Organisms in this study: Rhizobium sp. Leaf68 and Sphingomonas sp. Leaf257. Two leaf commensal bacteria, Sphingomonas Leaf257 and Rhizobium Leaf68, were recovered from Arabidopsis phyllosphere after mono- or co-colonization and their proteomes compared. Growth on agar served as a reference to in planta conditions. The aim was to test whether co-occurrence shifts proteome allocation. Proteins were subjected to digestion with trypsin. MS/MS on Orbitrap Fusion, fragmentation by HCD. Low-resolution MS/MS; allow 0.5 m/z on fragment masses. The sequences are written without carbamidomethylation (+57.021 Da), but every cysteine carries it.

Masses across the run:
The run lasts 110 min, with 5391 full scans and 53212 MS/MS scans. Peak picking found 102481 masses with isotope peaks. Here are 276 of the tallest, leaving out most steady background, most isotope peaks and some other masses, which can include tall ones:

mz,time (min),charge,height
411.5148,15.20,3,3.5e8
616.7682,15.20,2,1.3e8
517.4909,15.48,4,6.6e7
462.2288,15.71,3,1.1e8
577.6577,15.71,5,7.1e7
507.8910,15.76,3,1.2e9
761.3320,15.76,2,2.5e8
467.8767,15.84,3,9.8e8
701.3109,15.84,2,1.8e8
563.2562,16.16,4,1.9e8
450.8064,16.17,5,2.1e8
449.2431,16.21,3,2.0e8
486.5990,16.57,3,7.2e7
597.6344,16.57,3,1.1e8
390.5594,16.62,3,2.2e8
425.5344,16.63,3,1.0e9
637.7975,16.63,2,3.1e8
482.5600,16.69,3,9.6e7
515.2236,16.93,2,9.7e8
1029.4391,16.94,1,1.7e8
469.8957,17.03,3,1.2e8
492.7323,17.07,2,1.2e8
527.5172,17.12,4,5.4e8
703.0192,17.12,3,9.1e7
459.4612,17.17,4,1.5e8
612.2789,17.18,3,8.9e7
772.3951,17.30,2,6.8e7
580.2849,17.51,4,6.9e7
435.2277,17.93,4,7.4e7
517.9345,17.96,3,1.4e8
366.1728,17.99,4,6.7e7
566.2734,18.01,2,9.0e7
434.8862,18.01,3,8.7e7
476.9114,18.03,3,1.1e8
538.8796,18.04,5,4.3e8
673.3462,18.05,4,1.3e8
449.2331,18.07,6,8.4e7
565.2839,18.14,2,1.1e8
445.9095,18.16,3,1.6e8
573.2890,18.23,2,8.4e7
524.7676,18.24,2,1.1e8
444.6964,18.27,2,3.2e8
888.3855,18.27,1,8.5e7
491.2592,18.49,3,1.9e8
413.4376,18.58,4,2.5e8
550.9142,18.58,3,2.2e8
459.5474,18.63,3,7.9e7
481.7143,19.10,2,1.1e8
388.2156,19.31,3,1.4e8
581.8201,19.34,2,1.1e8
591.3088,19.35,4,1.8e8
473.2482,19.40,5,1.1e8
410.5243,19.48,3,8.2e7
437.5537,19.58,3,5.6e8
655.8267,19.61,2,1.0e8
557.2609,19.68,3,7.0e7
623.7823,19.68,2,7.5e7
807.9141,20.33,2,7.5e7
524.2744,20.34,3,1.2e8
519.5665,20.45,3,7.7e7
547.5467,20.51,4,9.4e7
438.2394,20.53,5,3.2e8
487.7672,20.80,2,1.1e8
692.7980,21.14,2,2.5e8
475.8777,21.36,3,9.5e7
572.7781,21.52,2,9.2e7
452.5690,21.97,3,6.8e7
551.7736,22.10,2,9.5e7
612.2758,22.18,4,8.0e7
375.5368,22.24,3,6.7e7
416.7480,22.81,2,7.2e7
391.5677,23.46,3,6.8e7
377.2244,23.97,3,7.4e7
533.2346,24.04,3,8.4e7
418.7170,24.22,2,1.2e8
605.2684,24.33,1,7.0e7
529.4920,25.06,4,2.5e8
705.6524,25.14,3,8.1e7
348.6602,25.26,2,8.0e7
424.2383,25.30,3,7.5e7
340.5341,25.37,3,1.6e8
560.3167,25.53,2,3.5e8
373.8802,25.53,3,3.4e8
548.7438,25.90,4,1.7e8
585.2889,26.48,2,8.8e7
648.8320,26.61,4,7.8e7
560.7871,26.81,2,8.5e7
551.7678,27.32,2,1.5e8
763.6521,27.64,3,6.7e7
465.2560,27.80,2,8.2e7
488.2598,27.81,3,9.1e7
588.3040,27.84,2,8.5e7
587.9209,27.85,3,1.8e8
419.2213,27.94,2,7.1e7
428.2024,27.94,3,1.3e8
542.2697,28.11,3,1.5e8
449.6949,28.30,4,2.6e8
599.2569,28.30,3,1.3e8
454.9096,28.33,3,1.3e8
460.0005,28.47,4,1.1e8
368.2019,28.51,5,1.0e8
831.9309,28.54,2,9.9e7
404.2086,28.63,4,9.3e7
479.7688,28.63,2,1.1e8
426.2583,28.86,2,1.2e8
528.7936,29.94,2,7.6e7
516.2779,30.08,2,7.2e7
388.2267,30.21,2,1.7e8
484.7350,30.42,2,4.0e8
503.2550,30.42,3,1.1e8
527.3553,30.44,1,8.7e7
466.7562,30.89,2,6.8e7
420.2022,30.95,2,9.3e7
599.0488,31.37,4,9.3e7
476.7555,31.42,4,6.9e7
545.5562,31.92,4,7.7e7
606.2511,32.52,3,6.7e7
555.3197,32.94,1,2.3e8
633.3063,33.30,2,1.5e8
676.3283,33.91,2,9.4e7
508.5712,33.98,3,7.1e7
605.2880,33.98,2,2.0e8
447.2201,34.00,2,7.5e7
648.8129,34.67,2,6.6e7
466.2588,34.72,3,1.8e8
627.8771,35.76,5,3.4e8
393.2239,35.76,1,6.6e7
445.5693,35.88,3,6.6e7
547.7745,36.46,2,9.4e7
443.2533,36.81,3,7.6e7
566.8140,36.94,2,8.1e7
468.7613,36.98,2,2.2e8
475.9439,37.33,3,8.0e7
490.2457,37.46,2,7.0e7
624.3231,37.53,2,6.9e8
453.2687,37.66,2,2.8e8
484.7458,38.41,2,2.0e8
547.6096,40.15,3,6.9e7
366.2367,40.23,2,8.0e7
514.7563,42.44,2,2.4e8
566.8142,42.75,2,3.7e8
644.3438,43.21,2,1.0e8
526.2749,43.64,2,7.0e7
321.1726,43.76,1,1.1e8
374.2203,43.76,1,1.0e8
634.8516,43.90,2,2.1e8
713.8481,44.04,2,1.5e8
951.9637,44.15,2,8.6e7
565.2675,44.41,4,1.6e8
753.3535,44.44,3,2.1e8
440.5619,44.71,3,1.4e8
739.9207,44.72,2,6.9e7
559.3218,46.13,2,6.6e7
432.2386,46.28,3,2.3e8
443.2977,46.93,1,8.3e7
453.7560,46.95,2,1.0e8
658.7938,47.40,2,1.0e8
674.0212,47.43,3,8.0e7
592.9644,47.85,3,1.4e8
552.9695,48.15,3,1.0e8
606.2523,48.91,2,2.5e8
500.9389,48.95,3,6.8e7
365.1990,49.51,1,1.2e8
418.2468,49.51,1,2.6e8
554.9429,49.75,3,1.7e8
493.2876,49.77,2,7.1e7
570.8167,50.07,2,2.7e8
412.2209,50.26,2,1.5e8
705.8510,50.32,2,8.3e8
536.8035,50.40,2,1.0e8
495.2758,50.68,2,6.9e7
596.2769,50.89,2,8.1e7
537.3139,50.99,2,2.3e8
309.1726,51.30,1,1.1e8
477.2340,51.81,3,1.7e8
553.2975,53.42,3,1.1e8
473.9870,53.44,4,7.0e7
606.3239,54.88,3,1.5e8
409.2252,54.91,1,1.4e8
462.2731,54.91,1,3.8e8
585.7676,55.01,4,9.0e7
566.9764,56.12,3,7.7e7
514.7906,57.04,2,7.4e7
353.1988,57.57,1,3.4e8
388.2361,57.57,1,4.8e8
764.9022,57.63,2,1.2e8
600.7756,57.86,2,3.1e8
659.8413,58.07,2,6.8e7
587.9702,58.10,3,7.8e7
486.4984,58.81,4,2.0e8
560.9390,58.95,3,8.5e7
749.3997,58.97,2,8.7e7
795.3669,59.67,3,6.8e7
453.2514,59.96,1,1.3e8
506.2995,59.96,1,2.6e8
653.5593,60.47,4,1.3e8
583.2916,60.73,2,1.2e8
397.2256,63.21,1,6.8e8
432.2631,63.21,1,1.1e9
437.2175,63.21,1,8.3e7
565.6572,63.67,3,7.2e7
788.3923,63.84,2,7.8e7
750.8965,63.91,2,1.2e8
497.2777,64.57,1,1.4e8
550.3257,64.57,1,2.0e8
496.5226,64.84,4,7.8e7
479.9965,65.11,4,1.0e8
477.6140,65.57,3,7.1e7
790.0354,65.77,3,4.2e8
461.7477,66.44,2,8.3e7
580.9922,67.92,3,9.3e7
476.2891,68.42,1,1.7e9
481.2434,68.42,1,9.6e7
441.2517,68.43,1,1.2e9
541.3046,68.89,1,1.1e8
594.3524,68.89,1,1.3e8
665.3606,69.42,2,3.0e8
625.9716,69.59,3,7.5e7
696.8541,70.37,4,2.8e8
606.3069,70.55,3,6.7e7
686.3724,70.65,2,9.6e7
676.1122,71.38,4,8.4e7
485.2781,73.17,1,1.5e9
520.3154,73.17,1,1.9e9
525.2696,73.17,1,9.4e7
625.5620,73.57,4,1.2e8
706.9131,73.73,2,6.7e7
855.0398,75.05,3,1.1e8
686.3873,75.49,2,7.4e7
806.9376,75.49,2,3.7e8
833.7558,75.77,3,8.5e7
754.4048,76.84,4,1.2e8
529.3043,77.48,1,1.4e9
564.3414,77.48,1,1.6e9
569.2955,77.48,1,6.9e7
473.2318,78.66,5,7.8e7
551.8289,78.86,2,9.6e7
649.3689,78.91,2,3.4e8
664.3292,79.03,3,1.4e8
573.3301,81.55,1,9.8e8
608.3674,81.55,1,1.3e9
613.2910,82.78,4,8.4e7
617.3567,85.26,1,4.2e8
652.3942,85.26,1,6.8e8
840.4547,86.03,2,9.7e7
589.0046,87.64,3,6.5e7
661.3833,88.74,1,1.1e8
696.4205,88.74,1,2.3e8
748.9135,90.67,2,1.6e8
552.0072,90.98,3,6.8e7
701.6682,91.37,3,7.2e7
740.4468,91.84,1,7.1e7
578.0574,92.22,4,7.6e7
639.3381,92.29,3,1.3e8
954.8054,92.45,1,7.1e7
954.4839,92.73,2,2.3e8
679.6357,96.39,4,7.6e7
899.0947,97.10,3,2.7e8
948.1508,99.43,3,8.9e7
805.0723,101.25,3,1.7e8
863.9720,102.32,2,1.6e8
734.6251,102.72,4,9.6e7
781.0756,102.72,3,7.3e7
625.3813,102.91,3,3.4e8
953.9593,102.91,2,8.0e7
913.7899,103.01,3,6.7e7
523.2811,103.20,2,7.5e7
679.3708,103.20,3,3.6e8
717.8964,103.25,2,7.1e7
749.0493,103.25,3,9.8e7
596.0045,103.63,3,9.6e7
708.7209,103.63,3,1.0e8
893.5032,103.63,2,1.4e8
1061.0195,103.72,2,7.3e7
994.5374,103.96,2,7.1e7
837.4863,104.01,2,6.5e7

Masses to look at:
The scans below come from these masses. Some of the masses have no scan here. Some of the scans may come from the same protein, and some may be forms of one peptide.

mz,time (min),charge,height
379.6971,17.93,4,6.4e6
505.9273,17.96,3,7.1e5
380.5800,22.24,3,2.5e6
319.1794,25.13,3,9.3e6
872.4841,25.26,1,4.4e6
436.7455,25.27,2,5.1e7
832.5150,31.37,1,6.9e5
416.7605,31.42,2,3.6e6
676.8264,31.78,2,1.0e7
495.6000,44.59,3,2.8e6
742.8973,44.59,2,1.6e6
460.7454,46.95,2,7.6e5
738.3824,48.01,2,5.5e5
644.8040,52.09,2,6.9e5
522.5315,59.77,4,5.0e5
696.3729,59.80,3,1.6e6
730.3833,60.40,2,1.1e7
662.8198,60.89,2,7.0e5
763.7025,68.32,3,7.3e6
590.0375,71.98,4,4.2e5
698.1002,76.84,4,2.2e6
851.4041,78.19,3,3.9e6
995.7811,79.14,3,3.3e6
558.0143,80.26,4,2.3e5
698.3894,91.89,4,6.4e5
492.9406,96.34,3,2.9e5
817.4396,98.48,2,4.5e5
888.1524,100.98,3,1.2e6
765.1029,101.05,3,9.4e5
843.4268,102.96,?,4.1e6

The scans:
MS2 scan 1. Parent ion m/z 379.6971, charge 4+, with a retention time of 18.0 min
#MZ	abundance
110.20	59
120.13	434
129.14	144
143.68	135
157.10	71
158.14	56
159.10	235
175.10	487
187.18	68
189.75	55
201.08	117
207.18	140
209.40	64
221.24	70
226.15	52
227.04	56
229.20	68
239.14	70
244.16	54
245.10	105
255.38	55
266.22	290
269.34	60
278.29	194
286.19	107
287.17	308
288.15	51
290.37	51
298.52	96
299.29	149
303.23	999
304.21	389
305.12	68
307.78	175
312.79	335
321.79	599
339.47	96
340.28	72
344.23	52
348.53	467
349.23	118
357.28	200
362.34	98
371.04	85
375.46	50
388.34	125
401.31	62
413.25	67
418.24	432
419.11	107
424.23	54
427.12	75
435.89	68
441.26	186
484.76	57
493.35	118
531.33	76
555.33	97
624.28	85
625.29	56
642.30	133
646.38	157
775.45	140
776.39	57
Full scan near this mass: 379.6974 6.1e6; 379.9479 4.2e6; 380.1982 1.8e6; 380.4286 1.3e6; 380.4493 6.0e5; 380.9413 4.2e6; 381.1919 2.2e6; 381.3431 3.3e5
Peak identities: 175.10 is y1 +R | 303.23 is y2 +K | 418.24 is y3 +D | 531.33 is y4 +L | 266.22 is y4++ | 646.38 is y5 +D | 775.45 is y6 +E | 388.34 is y6++ | 441.26 is b3 +FRH | 221.24 is b3++ | 555.33 is b4 +N | 278.29 is b4++ | 642.30 is b5 +S | 321.79 is b5++ | 435.89 is b7++ +VE | 493.35 is b8++ +D | 157.10 is y1-H2O | 401.31 is y3-NH3 | 287.17 is b2-NH3 | 424.23 is b3-NH3 | 624.28 is b5-H2O | 362.34 is b6-H2O++ | 413.25 is a3 | 286.19 is b2-H2O or y2-NH3 | 110.20 is immonium H | 120.13 is immonium F | 419.11 is y3 M+1 | 776.39 is y6 M+1
Best candidate: FRHNSVEDLDKR
ID confidence: almost certain

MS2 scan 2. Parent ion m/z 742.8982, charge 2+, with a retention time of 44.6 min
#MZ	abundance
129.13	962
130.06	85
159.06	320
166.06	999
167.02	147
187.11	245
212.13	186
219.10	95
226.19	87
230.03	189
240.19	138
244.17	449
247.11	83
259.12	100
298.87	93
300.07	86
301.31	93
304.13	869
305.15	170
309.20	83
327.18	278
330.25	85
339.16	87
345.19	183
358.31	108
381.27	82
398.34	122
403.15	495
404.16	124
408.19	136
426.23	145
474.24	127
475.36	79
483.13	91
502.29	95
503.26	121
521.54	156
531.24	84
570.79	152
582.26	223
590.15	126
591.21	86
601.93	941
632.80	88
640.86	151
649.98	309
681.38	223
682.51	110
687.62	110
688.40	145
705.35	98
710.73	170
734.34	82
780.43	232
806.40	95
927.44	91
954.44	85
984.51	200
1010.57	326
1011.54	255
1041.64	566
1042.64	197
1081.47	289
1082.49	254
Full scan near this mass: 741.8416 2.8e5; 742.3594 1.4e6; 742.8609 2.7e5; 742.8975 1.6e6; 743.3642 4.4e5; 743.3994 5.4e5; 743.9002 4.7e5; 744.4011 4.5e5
Peak identities: 381.27 is y3 +HPK | 582.26 is y5 +SN | 681.38 is y6 +V | 780.43 is y7 +V | 927.44 is y8 +F | 984.51 is y9 +G | 1041.64 is y10 +G | 570.79 is y11++ +V | 649.98 is y13++ +GT | 187.11 is b2 +SV | 345.19 is b4 +GT | 705.35 is b8 | 129.13 is y1-H2O | 327.18 is b4-H2O | 426.23 is b5-H2O | 159.06 is a2 | 226.19 is y2-H2O or b3-H2O | 244.17 is y2 or b3 | 682.51 is y6 M+1 | 1042.64 is y10 M+1
Best candidate: SVGTVGGFVVSNHPK
ID confidence: almost certain

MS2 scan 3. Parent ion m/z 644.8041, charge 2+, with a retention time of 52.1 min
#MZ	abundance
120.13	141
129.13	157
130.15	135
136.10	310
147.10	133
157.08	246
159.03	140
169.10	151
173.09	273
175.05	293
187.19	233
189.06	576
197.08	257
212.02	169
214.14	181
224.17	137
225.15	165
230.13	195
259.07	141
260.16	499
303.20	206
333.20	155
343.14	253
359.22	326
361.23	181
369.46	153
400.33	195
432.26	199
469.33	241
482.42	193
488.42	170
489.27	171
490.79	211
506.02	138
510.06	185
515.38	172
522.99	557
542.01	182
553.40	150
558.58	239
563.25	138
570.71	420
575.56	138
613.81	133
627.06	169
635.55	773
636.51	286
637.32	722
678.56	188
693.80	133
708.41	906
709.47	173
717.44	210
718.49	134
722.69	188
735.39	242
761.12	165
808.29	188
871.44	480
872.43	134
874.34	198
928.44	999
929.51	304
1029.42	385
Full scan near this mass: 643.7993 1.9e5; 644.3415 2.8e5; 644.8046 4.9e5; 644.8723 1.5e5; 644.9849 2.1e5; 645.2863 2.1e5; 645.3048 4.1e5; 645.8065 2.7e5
Peak identities: 175.05 is y1 +R | 359.22 is y3 +LA | 637.32 is y5 +YD | 708.41 is y6 +A | 871.44 is y7 +Y | 928.44 is y8 +G | 1029.42 is y9 +T | 515.38 is y9++ | 189.06 is b2 +MG | 260.16 is b3 +A | 361.23 is b4 +T | 157.08 is y1-H2O | 343.14 is b4-H2O | 563.25 is b6-H2O | 333.20 is a4 | 635.55 is precursor-H2O++ | 136.10 is immonium Y | 709.47 is y6 M+1 | 872.43 is y7 M+1 | 929.51 is y8 M+1
Best candidate: MGATGYAYDLAR
ID confidence: almost certain

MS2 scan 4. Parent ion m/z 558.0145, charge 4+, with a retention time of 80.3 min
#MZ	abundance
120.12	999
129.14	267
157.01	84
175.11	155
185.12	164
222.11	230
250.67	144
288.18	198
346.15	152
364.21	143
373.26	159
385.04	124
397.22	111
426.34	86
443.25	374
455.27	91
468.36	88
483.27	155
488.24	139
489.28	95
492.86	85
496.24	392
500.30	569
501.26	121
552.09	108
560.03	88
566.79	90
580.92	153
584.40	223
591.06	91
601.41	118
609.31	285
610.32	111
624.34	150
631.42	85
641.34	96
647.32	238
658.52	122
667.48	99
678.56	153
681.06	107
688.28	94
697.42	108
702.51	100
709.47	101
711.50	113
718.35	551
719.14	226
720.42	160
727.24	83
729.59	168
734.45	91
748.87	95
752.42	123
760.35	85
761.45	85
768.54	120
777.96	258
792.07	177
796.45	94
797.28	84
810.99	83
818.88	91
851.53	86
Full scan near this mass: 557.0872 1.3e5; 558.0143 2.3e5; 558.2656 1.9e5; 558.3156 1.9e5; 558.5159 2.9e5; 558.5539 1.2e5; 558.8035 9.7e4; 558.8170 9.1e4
Peak identities: 175.11 is y1 +R | 346.15 is y3 +NG | 443.25 is y4 +P | 500.30 is y5 +G | 647.32 is y6 +F | 851.53 is y8 +GF | 761.45 is y14++ | 810.99 is y15++ +V | 397.22 is b4 | 496.24 is b5 +V | 609.31 is b6 +L | 580.92 is b11++ | 624.34 is b12++ +S | 718.35 is b14++ +MG | 792.07 is b15++ +F | 483.27 is y5-NH3 | 120.12 is immonium F | 501.26 is y5 M+1 | 610.32 is b6 M+1
Best candidate: HGAMVLVDEAHSMGFFGPNGR
ID confidence: almost certain

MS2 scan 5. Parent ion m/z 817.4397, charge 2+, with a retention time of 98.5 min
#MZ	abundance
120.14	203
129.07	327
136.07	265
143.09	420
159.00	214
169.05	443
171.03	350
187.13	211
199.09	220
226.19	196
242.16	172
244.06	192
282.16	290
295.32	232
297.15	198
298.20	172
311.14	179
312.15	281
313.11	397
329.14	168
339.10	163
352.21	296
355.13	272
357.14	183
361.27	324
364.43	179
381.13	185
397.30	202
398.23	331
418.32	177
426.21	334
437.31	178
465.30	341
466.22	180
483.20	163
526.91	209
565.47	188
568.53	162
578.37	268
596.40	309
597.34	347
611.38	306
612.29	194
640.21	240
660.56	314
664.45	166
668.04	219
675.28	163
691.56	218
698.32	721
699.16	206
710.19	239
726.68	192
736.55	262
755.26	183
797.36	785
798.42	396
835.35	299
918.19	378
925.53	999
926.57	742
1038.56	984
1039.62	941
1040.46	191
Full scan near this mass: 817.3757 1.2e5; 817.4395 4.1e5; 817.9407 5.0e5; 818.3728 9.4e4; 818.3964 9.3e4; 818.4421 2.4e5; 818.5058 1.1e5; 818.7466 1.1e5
Peak identities: 361.27 is y2 +WR | 611.38 is y4 +SY | 698.32 is y5 +S | 797.36 is y6 +V | 925.53 is y7 +Q | 1038.56 is y8 +L | 660.56 is y11++ +PAI | 171.03 is b2 +GL | 483.20 is b6 | 596.40 is b7 +I | 297.15 is b4-H2O | 465.30 is b6-H2O | 578.37 is b7-H2O | 143.09 is a2 | 136.07 is immonium Y | 159.00 is immonium W | 699.16 is y5 M+1 | 798.42 is y6 M+1 | 926.57 is y7 M+1
Best candidate: GLSGPAILQVSSYWR
ID confidence: almost certain

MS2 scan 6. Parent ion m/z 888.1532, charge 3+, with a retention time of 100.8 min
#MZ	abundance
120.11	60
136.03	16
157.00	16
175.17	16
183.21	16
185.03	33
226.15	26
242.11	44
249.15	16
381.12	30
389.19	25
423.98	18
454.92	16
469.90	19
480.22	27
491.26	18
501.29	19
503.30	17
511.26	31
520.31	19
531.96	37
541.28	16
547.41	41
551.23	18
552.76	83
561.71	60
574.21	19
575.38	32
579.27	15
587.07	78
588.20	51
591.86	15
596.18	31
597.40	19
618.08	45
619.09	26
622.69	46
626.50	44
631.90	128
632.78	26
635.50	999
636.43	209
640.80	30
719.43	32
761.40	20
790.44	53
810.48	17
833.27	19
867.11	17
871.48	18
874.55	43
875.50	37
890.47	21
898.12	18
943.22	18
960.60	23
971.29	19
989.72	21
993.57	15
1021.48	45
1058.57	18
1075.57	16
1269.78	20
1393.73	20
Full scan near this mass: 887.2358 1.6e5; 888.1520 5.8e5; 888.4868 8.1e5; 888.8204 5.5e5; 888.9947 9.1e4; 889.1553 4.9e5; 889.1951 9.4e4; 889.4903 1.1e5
Peak identities: 547.41 is y5 | 719.43 is y7 +TA | 790.44 is y8 +A | 587.07 is y12++ | 635.50 is y13++ +P | 185.03 is b2 +LA | 381.12 is b6++ | 874.55 is b7 +I | 1021.48 is b8 +F | 511.26 is b8++ | 561.71 is b9++ +T | 640.80 is b11++ +AS | 1393.73 is b12 +L | 626.50 is y13-H2O++ | 552.76 is b9-H2O++ | 631.90 is b11-H2O++ | 120.11 is immonium F
Best candidate: LACRPYIFTASLPPSVVATAATSIR
ID confidence: almost certain

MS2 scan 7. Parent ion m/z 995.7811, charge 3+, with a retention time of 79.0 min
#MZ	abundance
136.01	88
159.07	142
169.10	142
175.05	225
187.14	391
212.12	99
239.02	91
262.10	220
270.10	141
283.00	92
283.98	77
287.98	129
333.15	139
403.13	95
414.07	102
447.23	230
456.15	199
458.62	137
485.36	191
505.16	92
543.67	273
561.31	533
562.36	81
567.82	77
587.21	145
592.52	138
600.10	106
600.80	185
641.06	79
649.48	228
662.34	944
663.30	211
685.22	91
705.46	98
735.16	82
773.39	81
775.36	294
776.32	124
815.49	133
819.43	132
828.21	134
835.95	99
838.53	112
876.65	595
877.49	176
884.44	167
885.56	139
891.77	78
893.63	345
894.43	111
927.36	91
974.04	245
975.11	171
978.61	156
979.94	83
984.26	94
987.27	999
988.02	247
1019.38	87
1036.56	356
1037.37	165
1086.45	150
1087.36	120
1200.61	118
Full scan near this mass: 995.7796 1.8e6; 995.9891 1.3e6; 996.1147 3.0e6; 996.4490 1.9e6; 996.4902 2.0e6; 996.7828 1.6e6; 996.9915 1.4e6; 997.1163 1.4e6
Peak identities: 175.05 is y1 +R | 262.10 is y2 +S | 333.15 is y3 +A | 447.23 is y4 +N | 561.31 is y5 +N | 662.34 is y6 +T | 775.36 is y7 +L | 876.65 is y8 +T | 1036.56 is y9 +C | 893.63 is y16++ | 403.13 is b3 +MDR | 458.62 is b7++ | 987.27 is b8 +A | 1086.45 is b9 +V | 543.67 is b9++ | 1200.61 is b10 +N | 649.48 is b11++ +P | 828.21 is b15++ | 835.95 is y15-H2O++ | 819.43 is b15-H2O++ | 136.01 is immonium Y | 159.07 is immonium W | 562.36 is y5 M+1 | 663.30 is y6 M+1 | 776.32 is y7 M+1 | 877.49 is y8 M+1 | 1037.37 is y9 M+1 | 1087.36 is b9 M+1
Best candidate: MDRPEWTAVNPATGEMYCTLTNNASR
ID confidence: almost certain

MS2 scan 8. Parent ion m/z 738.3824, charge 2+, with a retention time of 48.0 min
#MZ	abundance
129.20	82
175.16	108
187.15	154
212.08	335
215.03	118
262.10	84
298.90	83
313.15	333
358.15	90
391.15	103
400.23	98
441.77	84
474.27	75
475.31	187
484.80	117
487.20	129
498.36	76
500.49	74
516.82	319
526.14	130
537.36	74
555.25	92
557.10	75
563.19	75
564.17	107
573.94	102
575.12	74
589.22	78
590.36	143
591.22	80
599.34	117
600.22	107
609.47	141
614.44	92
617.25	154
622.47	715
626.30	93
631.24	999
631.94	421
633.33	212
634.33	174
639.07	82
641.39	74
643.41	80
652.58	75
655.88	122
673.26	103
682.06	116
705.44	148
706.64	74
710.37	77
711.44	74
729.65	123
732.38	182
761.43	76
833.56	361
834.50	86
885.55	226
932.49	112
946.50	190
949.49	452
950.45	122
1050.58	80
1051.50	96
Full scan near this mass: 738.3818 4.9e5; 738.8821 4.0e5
Peak identities: 400.23 is y4 | 487.20 is y5 +S | 705.44 is y7 +AF | 949.49 is y9 +PM[Oxidation] | 475.31 is y9++ | 1050.58 is y10 +T | 631.24 is y12++ +PN | 682.06 is y13++ +T | 215.03 is b2 +IT | 129.20 is y1-H2O | 617.25 is y6-NH3 | 932.49 is y9-NH3 | 516.82 is y10-H2O++ | 622.47 is y12-H2O++ | 187.15 is a2 | 729.65 is precursor-H2O++ | 706.64 is y7 M+1 | 950.45 is y9 M+1
Best candidate: ITPNTPM[Oxidation]AFSGPVK
ID confidence: almost certain

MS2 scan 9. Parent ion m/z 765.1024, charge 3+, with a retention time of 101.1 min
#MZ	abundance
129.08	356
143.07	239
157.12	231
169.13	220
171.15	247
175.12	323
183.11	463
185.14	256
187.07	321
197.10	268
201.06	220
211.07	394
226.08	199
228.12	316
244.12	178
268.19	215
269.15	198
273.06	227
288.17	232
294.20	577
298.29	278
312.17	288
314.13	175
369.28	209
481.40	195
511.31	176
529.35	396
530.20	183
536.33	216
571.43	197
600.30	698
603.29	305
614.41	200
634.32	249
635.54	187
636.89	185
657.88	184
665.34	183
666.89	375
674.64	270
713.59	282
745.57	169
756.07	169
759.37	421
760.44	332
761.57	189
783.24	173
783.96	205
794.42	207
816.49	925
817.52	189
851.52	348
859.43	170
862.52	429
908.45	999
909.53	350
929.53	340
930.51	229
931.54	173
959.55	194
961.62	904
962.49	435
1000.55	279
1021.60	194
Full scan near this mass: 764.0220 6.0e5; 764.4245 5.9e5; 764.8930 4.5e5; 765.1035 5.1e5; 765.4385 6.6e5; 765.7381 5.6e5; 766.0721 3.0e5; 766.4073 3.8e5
Peak identities: 175.12 is y1 +R | 536.33 is y4 +TLF | 665.34 is y5 +E | 794.42 is y6 +E | 851.52 is y7 +G | 908.45 is y8 +G | 1021.60 is y9 +L | 511.31 is y9++ | 666.89 is y12++ +PLT | 862.52 is b8 | 961.62 is b9 +V | 481.40 is b9++ | 636.89 is b12++ +PLT | 157.12 is y1-H2O | 171.15 is a2 | 759.37 is precursor-H2O+++ | 909.53 is y8 M+1 | 962.49 is b9 M+1
Best candidate: VVEPRPALVPLTLGGEETLFR
ID confidence: almost certain

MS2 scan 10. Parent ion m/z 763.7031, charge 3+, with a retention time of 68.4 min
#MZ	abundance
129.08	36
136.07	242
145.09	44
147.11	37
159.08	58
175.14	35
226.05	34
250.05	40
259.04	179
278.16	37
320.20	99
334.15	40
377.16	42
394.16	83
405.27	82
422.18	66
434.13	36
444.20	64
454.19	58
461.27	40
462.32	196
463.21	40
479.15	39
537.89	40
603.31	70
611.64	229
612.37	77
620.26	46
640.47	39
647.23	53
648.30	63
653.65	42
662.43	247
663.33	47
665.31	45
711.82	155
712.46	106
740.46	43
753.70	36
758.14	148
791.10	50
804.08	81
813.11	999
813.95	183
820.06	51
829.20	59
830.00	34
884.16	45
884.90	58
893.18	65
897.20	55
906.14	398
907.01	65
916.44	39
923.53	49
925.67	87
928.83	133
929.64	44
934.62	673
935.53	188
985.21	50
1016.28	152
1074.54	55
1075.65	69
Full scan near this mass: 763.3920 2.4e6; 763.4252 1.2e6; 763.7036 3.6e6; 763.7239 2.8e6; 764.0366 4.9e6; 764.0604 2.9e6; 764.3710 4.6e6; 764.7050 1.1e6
Peak identities: 175.14 is y1 +R | 923.53 is y8 | 611.64 is y11++ +PSD | 662.43 is y12++ +T | 711.82 is y13++ +V | 813.11 is y15++ +TT | 906.14 is y16++ +W | 934.62 is y17++ +G | 1016.28 is y18++ +Y | 145.09 is b2 +SG | 259.04 is b3 +N | 422.18 is b4 +Y | 479.15 is b5 +G | 665.31 is b6 +W | 804.08 is y15-H2O++ | 925.67 is y17-H2O++ | 405.27 is b4-NH3 | 647.23 is b6-H2O | 648.30 is b6-NH3 | 394.16 is a4 | 462.32 is y8++ or b5-NH3 | 758.14 is precursor-H2O+++ | 136.07 is immonium Y | 159.08 is immonium W
Best candidate: SGNYGWTTVTPSDASSTVFRR
ID confidence: almost certain

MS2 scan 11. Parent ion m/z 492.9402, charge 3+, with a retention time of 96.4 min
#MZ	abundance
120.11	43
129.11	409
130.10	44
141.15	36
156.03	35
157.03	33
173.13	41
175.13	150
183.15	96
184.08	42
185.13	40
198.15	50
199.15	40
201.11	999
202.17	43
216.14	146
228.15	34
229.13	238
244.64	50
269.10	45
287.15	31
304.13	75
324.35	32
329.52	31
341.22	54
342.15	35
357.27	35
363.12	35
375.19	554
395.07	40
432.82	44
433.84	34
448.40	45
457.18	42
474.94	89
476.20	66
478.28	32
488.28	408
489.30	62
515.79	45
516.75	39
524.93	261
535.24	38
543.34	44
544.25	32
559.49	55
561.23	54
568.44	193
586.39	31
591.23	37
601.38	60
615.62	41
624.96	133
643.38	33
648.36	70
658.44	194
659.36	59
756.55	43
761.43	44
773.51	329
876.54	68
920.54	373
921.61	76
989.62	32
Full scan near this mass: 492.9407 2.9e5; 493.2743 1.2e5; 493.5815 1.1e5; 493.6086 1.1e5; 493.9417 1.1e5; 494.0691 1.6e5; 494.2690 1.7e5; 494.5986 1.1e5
Peak identities: 175.13 is y1 +R | 304.13 is y2 +E | 375.19 is y3 +A | 488.28 is y4 +I | 601.38 is y5 +L | 658.44 is y6 +G | 773.51 is y7 +D | 920.54 is y8 +F | 524.93 is y9++ +K | 568.44 is y10++ +S | 624.96 is y11++ +L | 229.13 is b2 +DL | 876.54 is b8 | 989.62 is b9 +L | 287.15 is y2-NH3 | 357.27 is y3-H2O | 201.11 is a2 | 120.11 is immonium F | 489.30 is y4 M+1 | 659.36 is y6 M+1 | 921.61 is y8 M+1
Best candidate: DLLSKFDGLIAER
ID confidence: almost certain

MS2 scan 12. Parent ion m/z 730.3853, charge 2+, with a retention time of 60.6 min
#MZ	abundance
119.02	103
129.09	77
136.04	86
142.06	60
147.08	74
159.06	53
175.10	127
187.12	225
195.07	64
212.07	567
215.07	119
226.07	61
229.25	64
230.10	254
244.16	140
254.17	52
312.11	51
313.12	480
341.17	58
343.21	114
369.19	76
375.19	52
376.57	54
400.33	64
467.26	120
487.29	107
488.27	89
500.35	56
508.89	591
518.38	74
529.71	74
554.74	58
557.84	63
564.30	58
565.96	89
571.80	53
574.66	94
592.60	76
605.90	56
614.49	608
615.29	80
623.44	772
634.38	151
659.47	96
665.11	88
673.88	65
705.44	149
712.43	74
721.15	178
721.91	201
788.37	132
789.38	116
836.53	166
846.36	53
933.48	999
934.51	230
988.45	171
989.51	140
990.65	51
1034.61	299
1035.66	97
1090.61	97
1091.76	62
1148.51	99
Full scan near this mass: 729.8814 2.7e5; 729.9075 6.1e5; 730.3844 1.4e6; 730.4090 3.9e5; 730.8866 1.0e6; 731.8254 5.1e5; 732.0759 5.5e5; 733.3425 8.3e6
Compared with scan 8, this peptide measures about 15.99 Da lighter. Recurring here: scan 8's b2, y4, y5 and y7. Shifted by that mass, divided by the ion's charge: scan 8's y9 to 933.48, y9++ to 467.26, y10 to 1034.61, y12++ to 623.44, y13++ to 673.88.
Peak identities: 147.08 is y1 +K | 343.21 is y3 +PV | 400.33 is y4 +G | 487.29 is y5 +S | 634.38 is y6 +F | 705.44 is y7 +A | 836.53 is y8 +M | 933.48 is y9 +P | 467.26 is y9++ | 1034.61 is y10 +T | 1148.51 is y11 +N | 623.44 is y12++ +P | 673.88 is y13++ +T | 215.07 is b2 +IT | 312.11 is b3 +P | 129.09 is y1-H2O | 229.25 is y2-NH3 | 508.89 is y10-H2O++ | 565.96 is y11-H2O++ | 614.49 is y12-H2O++ | 187.12 is a2 | 934.51 is y9 M+1 | 1035.66 is y10 M+1
Best candidate: ITPNTPMAFSGPVK
ID confidence: almost certain

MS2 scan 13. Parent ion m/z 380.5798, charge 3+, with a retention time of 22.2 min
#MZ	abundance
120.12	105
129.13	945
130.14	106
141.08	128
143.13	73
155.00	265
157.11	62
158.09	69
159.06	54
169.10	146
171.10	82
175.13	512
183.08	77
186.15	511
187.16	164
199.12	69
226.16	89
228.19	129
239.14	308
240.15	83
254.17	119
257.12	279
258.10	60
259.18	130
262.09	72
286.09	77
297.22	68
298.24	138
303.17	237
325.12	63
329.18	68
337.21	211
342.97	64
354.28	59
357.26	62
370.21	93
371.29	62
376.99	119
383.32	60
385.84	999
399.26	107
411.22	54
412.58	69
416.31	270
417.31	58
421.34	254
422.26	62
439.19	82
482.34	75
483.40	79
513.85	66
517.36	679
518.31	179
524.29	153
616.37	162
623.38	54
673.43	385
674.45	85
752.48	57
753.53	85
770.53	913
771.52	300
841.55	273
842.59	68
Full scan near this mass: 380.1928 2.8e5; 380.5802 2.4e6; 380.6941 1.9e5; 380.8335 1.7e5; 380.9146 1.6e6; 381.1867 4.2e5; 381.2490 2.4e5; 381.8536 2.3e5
Peak identities: 175.13 is y1 +R | 303.17 is y2 +K | 416.31 is y3 +L | 517.36 is y4 +T | 259.18 is y4++ | 616.37 is y5 +V | 673.43 is y6 +G | 337.21 is y6++ | 770.53 is y7 +P | 385.84 is y7++ | 841.55 is y8 +A | 421.34 is y8++ | 513.85 is y10++ +GK | 171.10 is b2 +IG | 370.21 is b4 +KA | 524.29 is b6 +PG | 623.38 is b7 +V | 483.40 is b10++ +TLK | 157.11 is y1-H2O | 158.09 is y1-NH3 | 399.26 is y3-NH3 | 752.48 is y7-H2O | 143.13 is a2 | 417.31 is y3 M+1 | 518.31 is y4 M+1 | 674.45 is y6 M+1 | 771.52 is y7 M+1 | 842.59 is y8 M+1
Best candidate: IGKAPGVTLKR
ID confidence: almost certain

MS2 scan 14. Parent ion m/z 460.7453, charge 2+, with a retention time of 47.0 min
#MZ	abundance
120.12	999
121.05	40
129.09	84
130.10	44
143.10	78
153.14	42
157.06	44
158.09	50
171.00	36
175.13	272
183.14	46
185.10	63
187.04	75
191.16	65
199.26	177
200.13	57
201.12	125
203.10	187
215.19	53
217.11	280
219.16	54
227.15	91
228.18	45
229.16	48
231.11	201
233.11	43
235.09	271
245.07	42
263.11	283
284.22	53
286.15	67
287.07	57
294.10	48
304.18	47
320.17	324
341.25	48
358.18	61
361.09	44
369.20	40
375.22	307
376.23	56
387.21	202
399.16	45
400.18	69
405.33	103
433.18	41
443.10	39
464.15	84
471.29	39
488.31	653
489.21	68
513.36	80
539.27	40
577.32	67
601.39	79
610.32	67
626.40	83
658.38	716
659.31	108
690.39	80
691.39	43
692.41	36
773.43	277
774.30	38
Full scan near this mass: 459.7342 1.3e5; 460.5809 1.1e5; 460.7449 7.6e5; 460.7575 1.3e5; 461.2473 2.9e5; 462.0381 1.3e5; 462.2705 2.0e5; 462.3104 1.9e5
Compared with scan 11, the neutral mass is about 556.32 Da lighter. The peaks in common include scan 11's y1, y2, y3, y4, y5, y6 and y7. Shifted by that mass: scan 11's b8 to 320.17 (b3 here), b9 to 433.18 (b4 here).
Peak identities: 175.13 is y1 +R | 304.18 is y2 +E | 375.22 is y3 +A | 488.31 is y4 +I | 601.39 is y5 +L | 658.38 is y6 +G | 773.43 is y7 +D | 387.21 is y7++ | 263.11 is b2 +FD | 320.17 is b3 +G | 433.18 is b4 +L | 158.09 is y1-NH3 | 286.15 is y2-H2O | 358.18 is y3-NH3 | 471.29 is y4-NH3 | 245.07 is b2-H2O | 235.09 is a2 | 376.23 is y3 M+1 | 489.21 is y4 M+1 | 659.31 is y6 M+1 | 774.30 is y7 M+1
Best candidate: FDGLIAER
ID confidence: almost certain

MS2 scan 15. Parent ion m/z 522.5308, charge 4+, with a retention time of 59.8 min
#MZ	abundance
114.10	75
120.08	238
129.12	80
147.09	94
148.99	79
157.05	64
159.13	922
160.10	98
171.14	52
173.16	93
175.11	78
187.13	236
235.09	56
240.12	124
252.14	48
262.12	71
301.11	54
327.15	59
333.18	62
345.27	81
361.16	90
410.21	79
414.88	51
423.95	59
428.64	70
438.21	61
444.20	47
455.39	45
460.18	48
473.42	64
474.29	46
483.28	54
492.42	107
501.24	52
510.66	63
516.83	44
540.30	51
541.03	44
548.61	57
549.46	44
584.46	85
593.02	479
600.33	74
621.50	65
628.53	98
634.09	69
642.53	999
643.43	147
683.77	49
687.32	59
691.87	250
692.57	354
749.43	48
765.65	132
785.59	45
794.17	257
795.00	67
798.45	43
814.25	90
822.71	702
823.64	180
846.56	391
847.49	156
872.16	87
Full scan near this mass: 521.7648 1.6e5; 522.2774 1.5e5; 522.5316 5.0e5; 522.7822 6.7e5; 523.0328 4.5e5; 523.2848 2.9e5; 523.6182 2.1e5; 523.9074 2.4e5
Peak identities: 175.11 is y1 +R | 749.43 is y6 | 846.56 is y7 +P | 492.42 is y8++ +H | 593.02 is y10++ +SN | 642.53 is y11++ +V | 691.87 is y12++ +V | 765.65 is y13++ +F | 794.17 is y14++ +G | 822.71 is y15++ +G | 187.13 is b2 +SV | 444.20 is b5 +GTV | 501.24 is b6 +G | 159.13 is a2 | 173.16 is y3++ or b4++ | 345.27 is y3 or b4 | 872.16 is b17++ or y16++ | 120.08 is immonium F | 847.49 is y7 M+1
Best candidate: SVGTVGGFVVSNHPKFEAVR
ID confidence: almost certain

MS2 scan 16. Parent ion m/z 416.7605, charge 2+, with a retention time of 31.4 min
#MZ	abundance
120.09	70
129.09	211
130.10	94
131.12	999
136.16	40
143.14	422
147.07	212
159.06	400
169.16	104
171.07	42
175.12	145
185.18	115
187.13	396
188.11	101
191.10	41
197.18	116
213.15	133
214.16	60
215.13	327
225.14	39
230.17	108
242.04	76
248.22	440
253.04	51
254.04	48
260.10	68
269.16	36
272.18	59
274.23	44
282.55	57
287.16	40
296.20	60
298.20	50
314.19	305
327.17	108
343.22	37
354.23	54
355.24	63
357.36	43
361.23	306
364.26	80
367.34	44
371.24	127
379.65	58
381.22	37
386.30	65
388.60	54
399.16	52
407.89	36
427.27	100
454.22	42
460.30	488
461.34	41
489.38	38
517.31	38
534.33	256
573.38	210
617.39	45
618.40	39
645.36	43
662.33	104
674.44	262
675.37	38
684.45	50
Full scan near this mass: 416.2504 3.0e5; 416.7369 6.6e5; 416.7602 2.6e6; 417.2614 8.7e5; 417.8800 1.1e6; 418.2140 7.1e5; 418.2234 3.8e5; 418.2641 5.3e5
Peak identities: 147.07 is y1 +K | 248.22 is y2 +T | 361.23 is y3 +I | 460.30 is y4 +V | 573.38 is y5 +I | 674.44 is y6 +T | 159.06 is b2 +SA | 260.10 is b3 +T | 129.09 is y1-H2O | 230.17 is y2-H2O | 343.22 is y3-H2O | 364.26 is y7-H2O++ | 242.04 is b3-H2O | 355.24 is b4-H2O | 454.22 is b5-H2O | 131.12 is a2 | 461.34 is y4 M+1 | 675.37 is y6 M+1
Best candidate: SATIVITK
ID confidence: almost certain

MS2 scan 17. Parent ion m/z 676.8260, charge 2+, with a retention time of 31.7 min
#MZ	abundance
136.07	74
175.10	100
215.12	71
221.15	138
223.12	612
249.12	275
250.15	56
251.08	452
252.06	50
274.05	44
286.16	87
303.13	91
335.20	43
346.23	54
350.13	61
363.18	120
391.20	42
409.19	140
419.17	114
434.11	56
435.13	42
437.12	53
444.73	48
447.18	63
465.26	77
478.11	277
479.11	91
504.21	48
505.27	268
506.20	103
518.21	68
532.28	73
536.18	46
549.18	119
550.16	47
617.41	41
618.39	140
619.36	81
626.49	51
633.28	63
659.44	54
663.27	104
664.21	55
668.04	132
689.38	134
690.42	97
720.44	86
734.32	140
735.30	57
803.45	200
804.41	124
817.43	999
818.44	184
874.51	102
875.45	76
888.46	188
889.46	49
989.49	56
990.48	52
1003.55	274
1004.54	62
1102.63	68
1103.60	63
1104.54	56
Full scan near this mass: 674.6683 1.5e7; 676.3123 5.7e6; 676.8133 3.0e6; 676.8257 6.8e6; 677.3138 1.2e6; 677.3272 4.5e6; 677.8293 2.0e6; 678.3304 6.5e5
Peak identities: 175.10 is y1 +R | 346.23 is y3 +GN | 532.28 is y5 +SV | 720.44 is y7 +ST | 817.43 is y8 +P | 409.19 is y8++ | 888.46 is y9 +A | 444.73 is y9++ | 1003.55 is y10 +D | 1102.63 is y11 +V | 251.08 is b2 +SY | 350.13 is b3 +V | 465.26 is b4 +D | 536.18 is b5 +A | 447.18 is b4-H2O | 518.21 is b5-H2O | 803.45 is b8-H2O | 989.49 is b10-H2O | 223.12 is a2 | 437.12 is a4 | 668.04 is precursor-H2O++ | 136.07 is immonium Y | 804.41 is b8-H2O M+1 | 818.44 is y8 M+1 | 889.46 is y9 M+1 | 1004.54 is y10 M+1
Best candidate: SYVDAPSTSVGNR
ID confidence: almost certain

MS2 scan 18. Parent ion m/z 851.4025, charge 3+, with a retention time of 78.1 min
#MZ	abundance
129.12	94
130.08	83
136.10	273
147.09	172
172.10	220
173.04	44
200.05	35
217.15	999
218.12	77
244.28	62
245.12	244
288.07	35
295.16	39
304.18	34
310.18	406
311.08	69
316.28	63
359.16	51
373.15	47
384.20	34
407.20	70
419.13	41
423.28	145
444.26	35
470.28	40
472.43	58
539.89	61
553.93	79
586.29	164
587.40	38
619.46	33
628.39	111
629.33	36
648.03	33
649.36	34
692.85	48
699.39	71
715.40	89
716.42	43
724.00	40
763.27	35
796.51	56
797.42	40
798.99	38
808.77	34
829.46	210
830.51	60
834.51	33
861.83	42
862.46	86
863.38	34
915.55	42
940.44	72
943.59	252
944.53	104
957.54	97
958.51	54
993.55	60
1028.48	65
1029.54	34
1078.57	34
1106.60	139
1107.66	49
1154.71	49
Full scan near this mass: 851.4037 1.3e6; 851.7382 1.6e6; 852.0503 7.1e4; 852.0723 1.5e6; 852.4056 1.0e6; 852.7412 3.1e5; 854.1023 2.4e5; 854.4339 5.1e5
Peak identities: 147.09 is y1 +K | 310.18 is y2 +Y | 423.28 is y3 +I | 586.29 is y4 +Y | 715.40 is y5 +E | 829.46 is y6 +N | 957.54 is y7 +Q | 1028.48 is y8 +A | 724.00 is y12++ | 1154.71 is y20++ | 245.12 is b2 +MI | 316.28 is b3 +A | 373.15 is b4 +G | 628.39 is b6 +VR | 796.51 is b8 +PA | 943.59 is b9 +F | 1106.60 is b10 +Y | 553.93 is b10++ | 619.46 is b11++ +M | 648.03 is b12++ +G | 862.46 is b16++ | 129.12 is y1-H2O | 940.44 is y7-NH3 | 217.15 is a2 | 444.26 is a5 | 915.55 is a9 | 1078.57 is a10 | 136.10 is immonium Y | 587.40 is y4 M+1 | 629.33 is b6 M+1 | 716.42 is y5 M+1 | 830.51 is y6 M+1 | 944.53 is b9 M+1 | 958.51 is y7 M+1 | 1029.54 is y8 M+1 | 1107.66 is b10 M+1
Best candidate: MIAGVRPAFYMGDDAQNEYIYK
ID confidence: almost certain

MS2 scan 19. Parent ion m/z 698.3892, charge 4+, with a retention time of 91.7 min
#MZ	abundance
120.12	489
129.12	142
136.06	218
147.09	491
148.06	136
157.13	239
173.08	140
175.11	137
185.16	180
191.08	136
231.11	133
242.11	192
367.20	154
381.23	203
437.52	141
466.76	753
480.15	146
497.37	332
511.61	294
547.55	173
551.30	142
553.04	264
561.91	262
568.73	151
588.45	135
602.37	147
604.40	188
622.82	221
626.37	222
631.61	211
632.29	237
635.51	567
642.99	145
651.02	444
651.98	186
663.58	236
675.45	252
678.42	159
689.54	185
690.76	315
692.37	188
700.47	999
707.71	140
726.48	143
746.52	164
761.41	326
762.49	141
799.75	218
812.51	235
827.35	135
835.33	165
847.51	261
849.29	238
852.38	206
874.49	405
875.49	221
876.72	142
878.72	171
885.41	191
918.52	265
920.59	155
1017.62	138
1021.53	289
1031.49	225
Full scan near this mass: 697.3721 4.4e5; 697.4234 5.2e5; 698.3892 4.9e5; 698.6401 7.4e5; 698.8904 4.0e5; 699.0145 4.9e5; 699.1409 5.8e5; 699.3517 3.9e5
Compared with scan 6, this peptide measures about 128.09 Da heavier. The peaks in common include scan 6's b2, b6++, b7, b8 and b9++. Moved by the same mass, divided by the ion's charge: that scan's y5 to 675.45 (y6 here), y7 to 847.51 (y8 here), y8 to 918.52 (y9 here), y12++ to 651.02 (y13++ here).
Peak identities: 147.09 is y1 +K | 604.40 is y5 | 675.45 is y6 +A | 746.52 is y7 +A | 847.51 is y8 +T | 918.52 is y9 +A | 1017.62 is y10 +V | 602.37 is y12++ +SV | 651.02 is y13++ +P | 466.76 is y14+++ +P | 799.75 is y16++ +SL | 835.33 is y17++ +A | 185.16 is b2 +LA | 761.41 is b6 | 381.23 is b6++ | 874.49 is b7 +I | 1021.53 is b8 +F | 561.91 is b9++ +T | 129.12 is y1-H2O | 157.13 is a2 | 120.12 is immonium F | 136.06 is immonium Y | 762.49 is b6 M+1 | 875.49 is b7 M+1
Best candidate: LACRPYIFTASLPPSVVATAATSIRK
ID confidence: almost certain

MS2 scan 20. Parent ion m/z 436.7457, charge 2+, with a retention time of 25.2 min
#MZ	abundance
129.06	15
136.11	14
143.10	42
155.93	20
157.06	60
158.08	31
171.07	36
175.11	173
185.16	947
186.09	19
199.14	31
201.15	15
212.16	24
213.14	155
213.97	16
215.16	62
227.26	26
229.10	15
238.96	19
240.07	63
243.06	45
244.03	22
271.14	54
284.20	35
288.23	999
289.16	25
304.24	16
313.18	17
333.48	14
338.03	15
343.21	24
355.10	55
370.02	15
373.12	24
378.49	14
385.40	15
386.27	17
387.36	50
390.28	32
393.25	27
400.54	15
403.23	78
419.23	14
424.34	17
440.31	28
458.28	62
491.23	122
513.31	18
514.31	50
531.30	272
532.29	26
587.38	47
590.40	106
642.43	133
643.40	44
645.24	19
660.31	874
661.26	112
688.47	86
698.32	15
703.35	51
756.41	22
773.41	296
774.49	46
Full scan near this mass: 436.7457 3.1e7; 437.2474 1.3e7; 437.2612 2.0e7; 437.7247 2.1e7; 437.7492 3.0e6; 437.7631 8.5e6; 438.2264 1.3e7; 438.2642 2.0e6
Peak identities: 175.11 is y1 +R | 288.23 is y2 +I | 387.36 is y3 +V | 587.38 is y5 +EA | 688.47 is y6 +T | 393.25 is y7++ +P | 185.16 is b2 +SP | 271.14 is y2-NH3 | 440.31 is y4-H2O
Best candidate: SPTEAVIR
ID confidence: highly likely

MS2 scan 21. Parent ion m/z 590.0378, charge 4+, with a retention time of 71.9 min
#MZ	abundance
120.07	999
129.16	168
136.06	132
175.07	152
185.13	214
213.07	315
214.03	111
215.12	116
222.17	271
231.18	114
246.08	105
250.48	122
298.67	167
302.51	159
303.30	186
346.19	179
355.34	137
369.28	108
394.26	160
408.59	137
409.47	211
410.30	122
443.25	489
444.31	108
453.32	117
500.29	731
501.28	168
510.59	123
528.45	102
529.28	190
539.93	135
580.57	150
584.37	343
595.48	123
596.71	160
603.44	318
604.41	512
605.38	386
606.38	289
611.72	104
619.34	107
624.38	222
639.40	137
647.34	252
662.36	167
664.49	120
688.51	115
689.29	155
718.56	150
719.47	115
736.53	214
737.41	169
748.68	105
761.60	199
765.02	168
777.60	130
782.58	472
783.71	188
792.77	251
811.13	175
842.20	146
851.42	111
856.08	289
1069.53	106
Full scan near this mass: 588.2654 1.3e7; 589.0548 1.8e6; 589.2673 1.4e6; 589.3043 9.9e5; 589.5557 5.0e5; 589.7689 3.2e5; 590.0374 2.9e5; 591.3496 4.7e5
Compared with scan 4, this peptide measures about 128.09 Da heavier. Shared peaks include scan 4's y1, y3, y4, y5, y6, y8, y14++ and y15++. Moved by the same mass, divided by the ion's charge: scan 4's b5 to 624.38 (b6 here), b12++ to 688.51 (b13++ here), b14++ to 782.58 (b15++ here), b15++ to 856.08 (b16++ here).
Peak identities: 175.07 is y1 +R | 346.19 is y3 +NG | 443.25 is y4 +P | 222.17 is y4++ | 500.29 is y5 +G | 647.34 is y6 +F | 851.42 is y8 +GF | 1069.53 is y10 +SM | 639.40 is y12++ +AH | 761.60 is y14++ +DE | 811.13 is y15++ +V | 394.26 is b4 | 624.38 is b6 +MV | 369.28 is b7++ +L | 688.51 is b13++ | 782.58 is b15++ +MG | 856.08 is b16++ +F | 215.12 is y2-NH3 | 120.07 is immonium F | 444.31 is y4 M+1 | 501.28 is y5 M+1
Best candidate: KHGAMVLVDEAHSMGFFGPNGR
ID confidence: almost certain

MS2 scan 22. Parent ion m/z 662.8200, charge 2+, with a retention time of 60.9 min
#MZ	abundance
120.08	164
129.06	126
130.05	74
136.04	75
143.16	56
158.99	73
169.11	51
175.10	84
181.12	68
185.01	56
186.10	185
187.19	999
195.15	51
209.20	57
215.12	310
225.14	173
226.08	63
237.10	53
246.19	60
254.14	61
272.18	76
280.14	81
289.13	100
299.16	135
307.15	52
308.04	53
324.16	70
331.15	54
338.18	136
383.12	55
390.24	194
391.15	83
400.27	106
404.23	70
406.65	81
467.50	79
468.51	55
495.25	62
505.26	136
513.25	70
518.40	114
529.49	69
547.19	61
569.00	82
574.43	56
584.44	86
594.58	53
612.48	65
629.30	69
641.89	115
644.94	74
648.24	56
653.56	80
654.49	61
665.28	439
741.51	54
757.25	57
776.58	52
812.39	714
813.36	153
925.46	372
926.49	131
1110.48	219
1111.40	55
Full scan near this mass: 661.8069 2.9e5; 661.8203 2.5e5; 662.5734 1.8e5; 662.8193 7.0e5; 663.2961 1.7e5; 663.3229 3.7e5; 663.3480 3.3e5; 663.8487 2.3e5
Peak identities: 175.10 is y1 +R | 246.19 is y2 +A | 390.24 is y4 +GS | 505.26 is y5 +D | 665.28 is y6 +C | 812.39 is y7 +F | 406.65 is y7++ | 925.46 is y8 +L | 1110.48 is y10 +GQ | 612.48 is y11++ +L | 215.12 is b2 +TL | 272.18 is b3 +G | 400.27 is b4 +Q | 513.25 is b5 +L | 648.24 is y6-NH3 | 518.40 is y9-H2O++ | 254.14 is b3-H2O | 383.12 is b4-NH3 | 495.25 is b5-H2O | 187.19 is a2 | 120.08 is immonium F | 813.36 is y7 M+1 | 926.49 is y8 M+1 | 1111.40 is y10 M+1
Best candidate: TLGQLFCDGSAR
ID confidence: almost certain

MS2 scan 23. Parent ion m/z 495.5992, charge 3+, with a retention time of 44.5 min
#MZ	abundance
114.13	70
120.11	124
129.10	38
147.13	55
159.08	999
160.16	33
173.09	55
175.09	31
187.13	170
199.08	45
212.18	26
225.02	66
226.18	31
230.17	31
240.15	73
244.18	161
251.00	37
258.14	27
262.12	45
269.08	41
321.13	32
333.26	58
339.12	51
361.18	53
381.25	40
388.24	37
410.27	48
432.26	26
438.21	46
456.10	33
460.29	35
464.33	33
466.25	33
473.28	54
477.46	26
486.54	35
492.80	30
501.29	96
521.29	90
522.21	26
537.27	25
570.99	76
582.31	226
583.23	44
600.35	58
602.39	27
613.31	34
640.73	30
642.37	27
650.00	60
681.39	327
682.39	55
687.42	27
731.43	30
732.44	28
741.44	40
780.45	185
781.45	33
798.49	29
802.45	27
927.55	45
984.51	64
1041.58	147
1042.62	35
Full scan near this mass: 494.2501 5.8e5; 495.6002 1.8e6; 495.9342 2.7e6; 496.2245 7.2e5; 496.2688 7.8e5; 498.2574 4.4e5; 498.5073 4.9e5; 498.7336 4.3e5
Same neutral mass as scan 2, in a different charge state and at about the same time. Shared peaks include that scan's y5, y6, y7, y8, y9, y10, y11++ and y13++.
Peak identities: 147.13 is y1 +K | 381.25 is y3 +HP | 582.31 is y5 +SN | 681.39 is y6 +V | 780.45 is y7 +V | 927.55 is y8 +F | 464.33 is y8++ | 984.51 is y9 +G | 492.80 is y9++ | 1041.58 is y10 +G | 521.29 is y10++ | 570.99 is y11++ +V | 650.00 is y13++ +GT | 187.13 is b2 +SV | 501.29 is b6 | 129.10 is y1-H2O | 159.08 is a2 | 244.18 is y2 or b3 | 120.11 is immonium F | 583.23 is y5 M+1 | 682.39 is y6 M+1 | 781.45 is y7 M+1 | 1042.62 is y10 M+1
Best candidate: SVGTVGGFVVSNHPK
ID confidence: almost certain

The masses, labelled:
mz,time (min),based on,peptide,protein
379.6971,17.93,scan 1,FRHNSVEDLDKR,Aminotransferase class I/II-fold pyridoxal phosphate-dependent enzyme (A0ABU5LPY3)
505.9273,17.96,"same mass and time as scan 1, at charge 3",FRHNSVEDLDKR,Aminotransferase class I/II-fold pyridoxal phosphate-dependent enzyme (A0ABU5LPY3)
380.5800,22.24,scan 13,IGKAPGVTLKR,PhoX family phosphatase (A0A7Y7QWW3)
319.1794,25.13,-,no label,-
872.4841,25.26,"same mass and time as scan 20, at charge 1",SPTEAVIR,Aminotransferase class I/II-fold pyridoxal phosphate-dependent enzyme (A0ABU5LPY3)
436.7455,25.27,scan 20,SPTEAVIR,Aminotransferase class I/II-fold pyridoxal phosphate-dependent enzyme (A0ABU5LPY3)
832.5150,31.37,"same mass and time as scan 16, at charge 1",SATIVITK,PhoX family phosphatase (A0A7Y7QWW3)
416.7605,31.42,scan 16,SATIVITK,PhoX family phosphatase (A0A7Y7QWW3)
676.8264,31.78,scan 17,SYVDAPSTSVGNR,PhoX family phosphatase (A0A7Y7QWW3)
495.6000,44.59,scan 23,SVGTVGGFVVSNHPK,Aminotransferase class I/II-fold pyridoxal phosphate-dependent enzyme (A0ABU5LPY3)
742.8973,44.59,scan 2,SVGTVGGFVVSNHPK,Aminotransferase class I/II-fold pyridoxal phosphate-dependent enzyme (A0ABU5LPY3)
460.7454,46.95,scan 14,FDGLIAER,Aminotransferase class I/II-fold pyridoxal phosphate-dependent enzyme (A0ABU5LPY3)
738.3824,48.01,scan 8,ITPNTPM[Oxidation]AFSGPVK,PhoX family phosphatase (A0A7Y7QWW3)
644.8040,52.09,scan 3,MGATGYAYDLAR,Aminoacetone oxidase family FAD-binding enzyme (A0A7Y7QSE7)
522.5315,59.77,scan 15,SVGTVGGFVVSNHPKFEAVR,Aminotransferase class I/II-fold pyridoxal phosphate-dependent enzyme (A0ABU5LPY3)
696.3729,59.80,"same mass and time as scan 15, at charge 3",SVGTVGGFVVSNHPKFEAVR,Aminotransferase class I/II-fold pyridoxal phosphate-dependent enzyme (A0ABU5LPY3)
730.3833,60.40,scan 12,ITPNTPMAFSGPVK,PhoX family phosphatase (A0A7Y7QWW3)
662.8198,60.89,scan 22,TLGQLFCDGSAR,Aminoacetone oxidase family FAD-binding enzyme (A0A7Y7QSE7)
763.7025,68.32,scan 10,SGNYGWTTVTPSDASSTVFRR,PhoX family phosphatase (A0A7Y7QWW3)
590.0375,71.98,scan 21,KHGAMVLVDEAHSMGFFGPNGR,Aminotransferase class I/II-fold pyridoxal phosphate-dependent enzyme (A0ABU5LPY3)
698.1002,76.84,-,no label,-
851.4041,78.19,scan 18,MIAGVRPAFYMGDDAQNEYIYK,PhoX family phosphatase (A0A7Y7QWW3)
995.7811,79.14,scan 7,MDRPEWTAVNPATGEMYCTLTNNASR,PhoX family phosphatase (A0A7Y7QWW3)
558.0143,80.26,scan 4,HGAMVLVDEAHSMGFFGPNGR,Aminotransferase class I/II-fold pyridoxal phosphate-dependent enzyme (A0ABU5LPY3)
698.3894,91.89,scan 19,LACRPYIFTASLPPSVVATAATSIRK,Aminotransferase class I/II-fold pyridoxal phosphate-dependent enzyme (A0ABU5LPY3)
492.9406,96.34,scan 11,DLLSKFDGLIAER,Aminotransferase class I/II-fold pyridoxal phosphate-dependent enzyme (A0ABU5LPY3)
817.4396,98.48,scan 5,GLSGPAILQVSSYWR,Aminoacetone oxidase family FAD-binding enzyme (A0A7Y7QSE7)
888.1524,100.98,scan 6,LACRPYIFTASLPPSVVATAATSIR,Aminotransferase class I/II-fold pyridoxal phosphate-dependent enzyme (A0ABU5LPY3)
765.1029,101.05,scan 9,VVEPRPALVPLTLGGEETLFR,Aminoacetone oxidase family FAD-binding enzyme (A0A7Y7QSE7)
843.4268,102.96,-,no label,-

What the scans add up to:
- Scans 1, 2, 4, 6, 11, 14, 15, 19, 20, 21 and 23: 10 peptides of Aminotransferase class I/II-fold pyridoxal phosphate-dependent enzyme (N4G62_08110, A0ABU5LPY3, Sphingomonas sanguinis). These scans cover residues 23-35, 56-63, 176-187, 223-244 and 266-311 of its 420 residues.
- Scans 3, 5, 9 and 22: 4 peptides of Aminoacetone oxidase family FAD-binding enzyme (HKX05_07345, A0A7Y7QSE7, Sphingomonas sanguinis). These scans cover residues 97-108, 172-183, 189-209 and 237-251 of its 395 residues.
- Scans 7, 8, 10, 12, 13, 16, 17 and 18: 7 peptides of PhoX family phosphatase (HKX05_15555, A0A7Y7QWW3, Sphingomonas sanguinis). These scans cover residues 298-311, 386-406, 464-485, 569-594, 612-624, 742-752 and 811-818 of its 826 residues.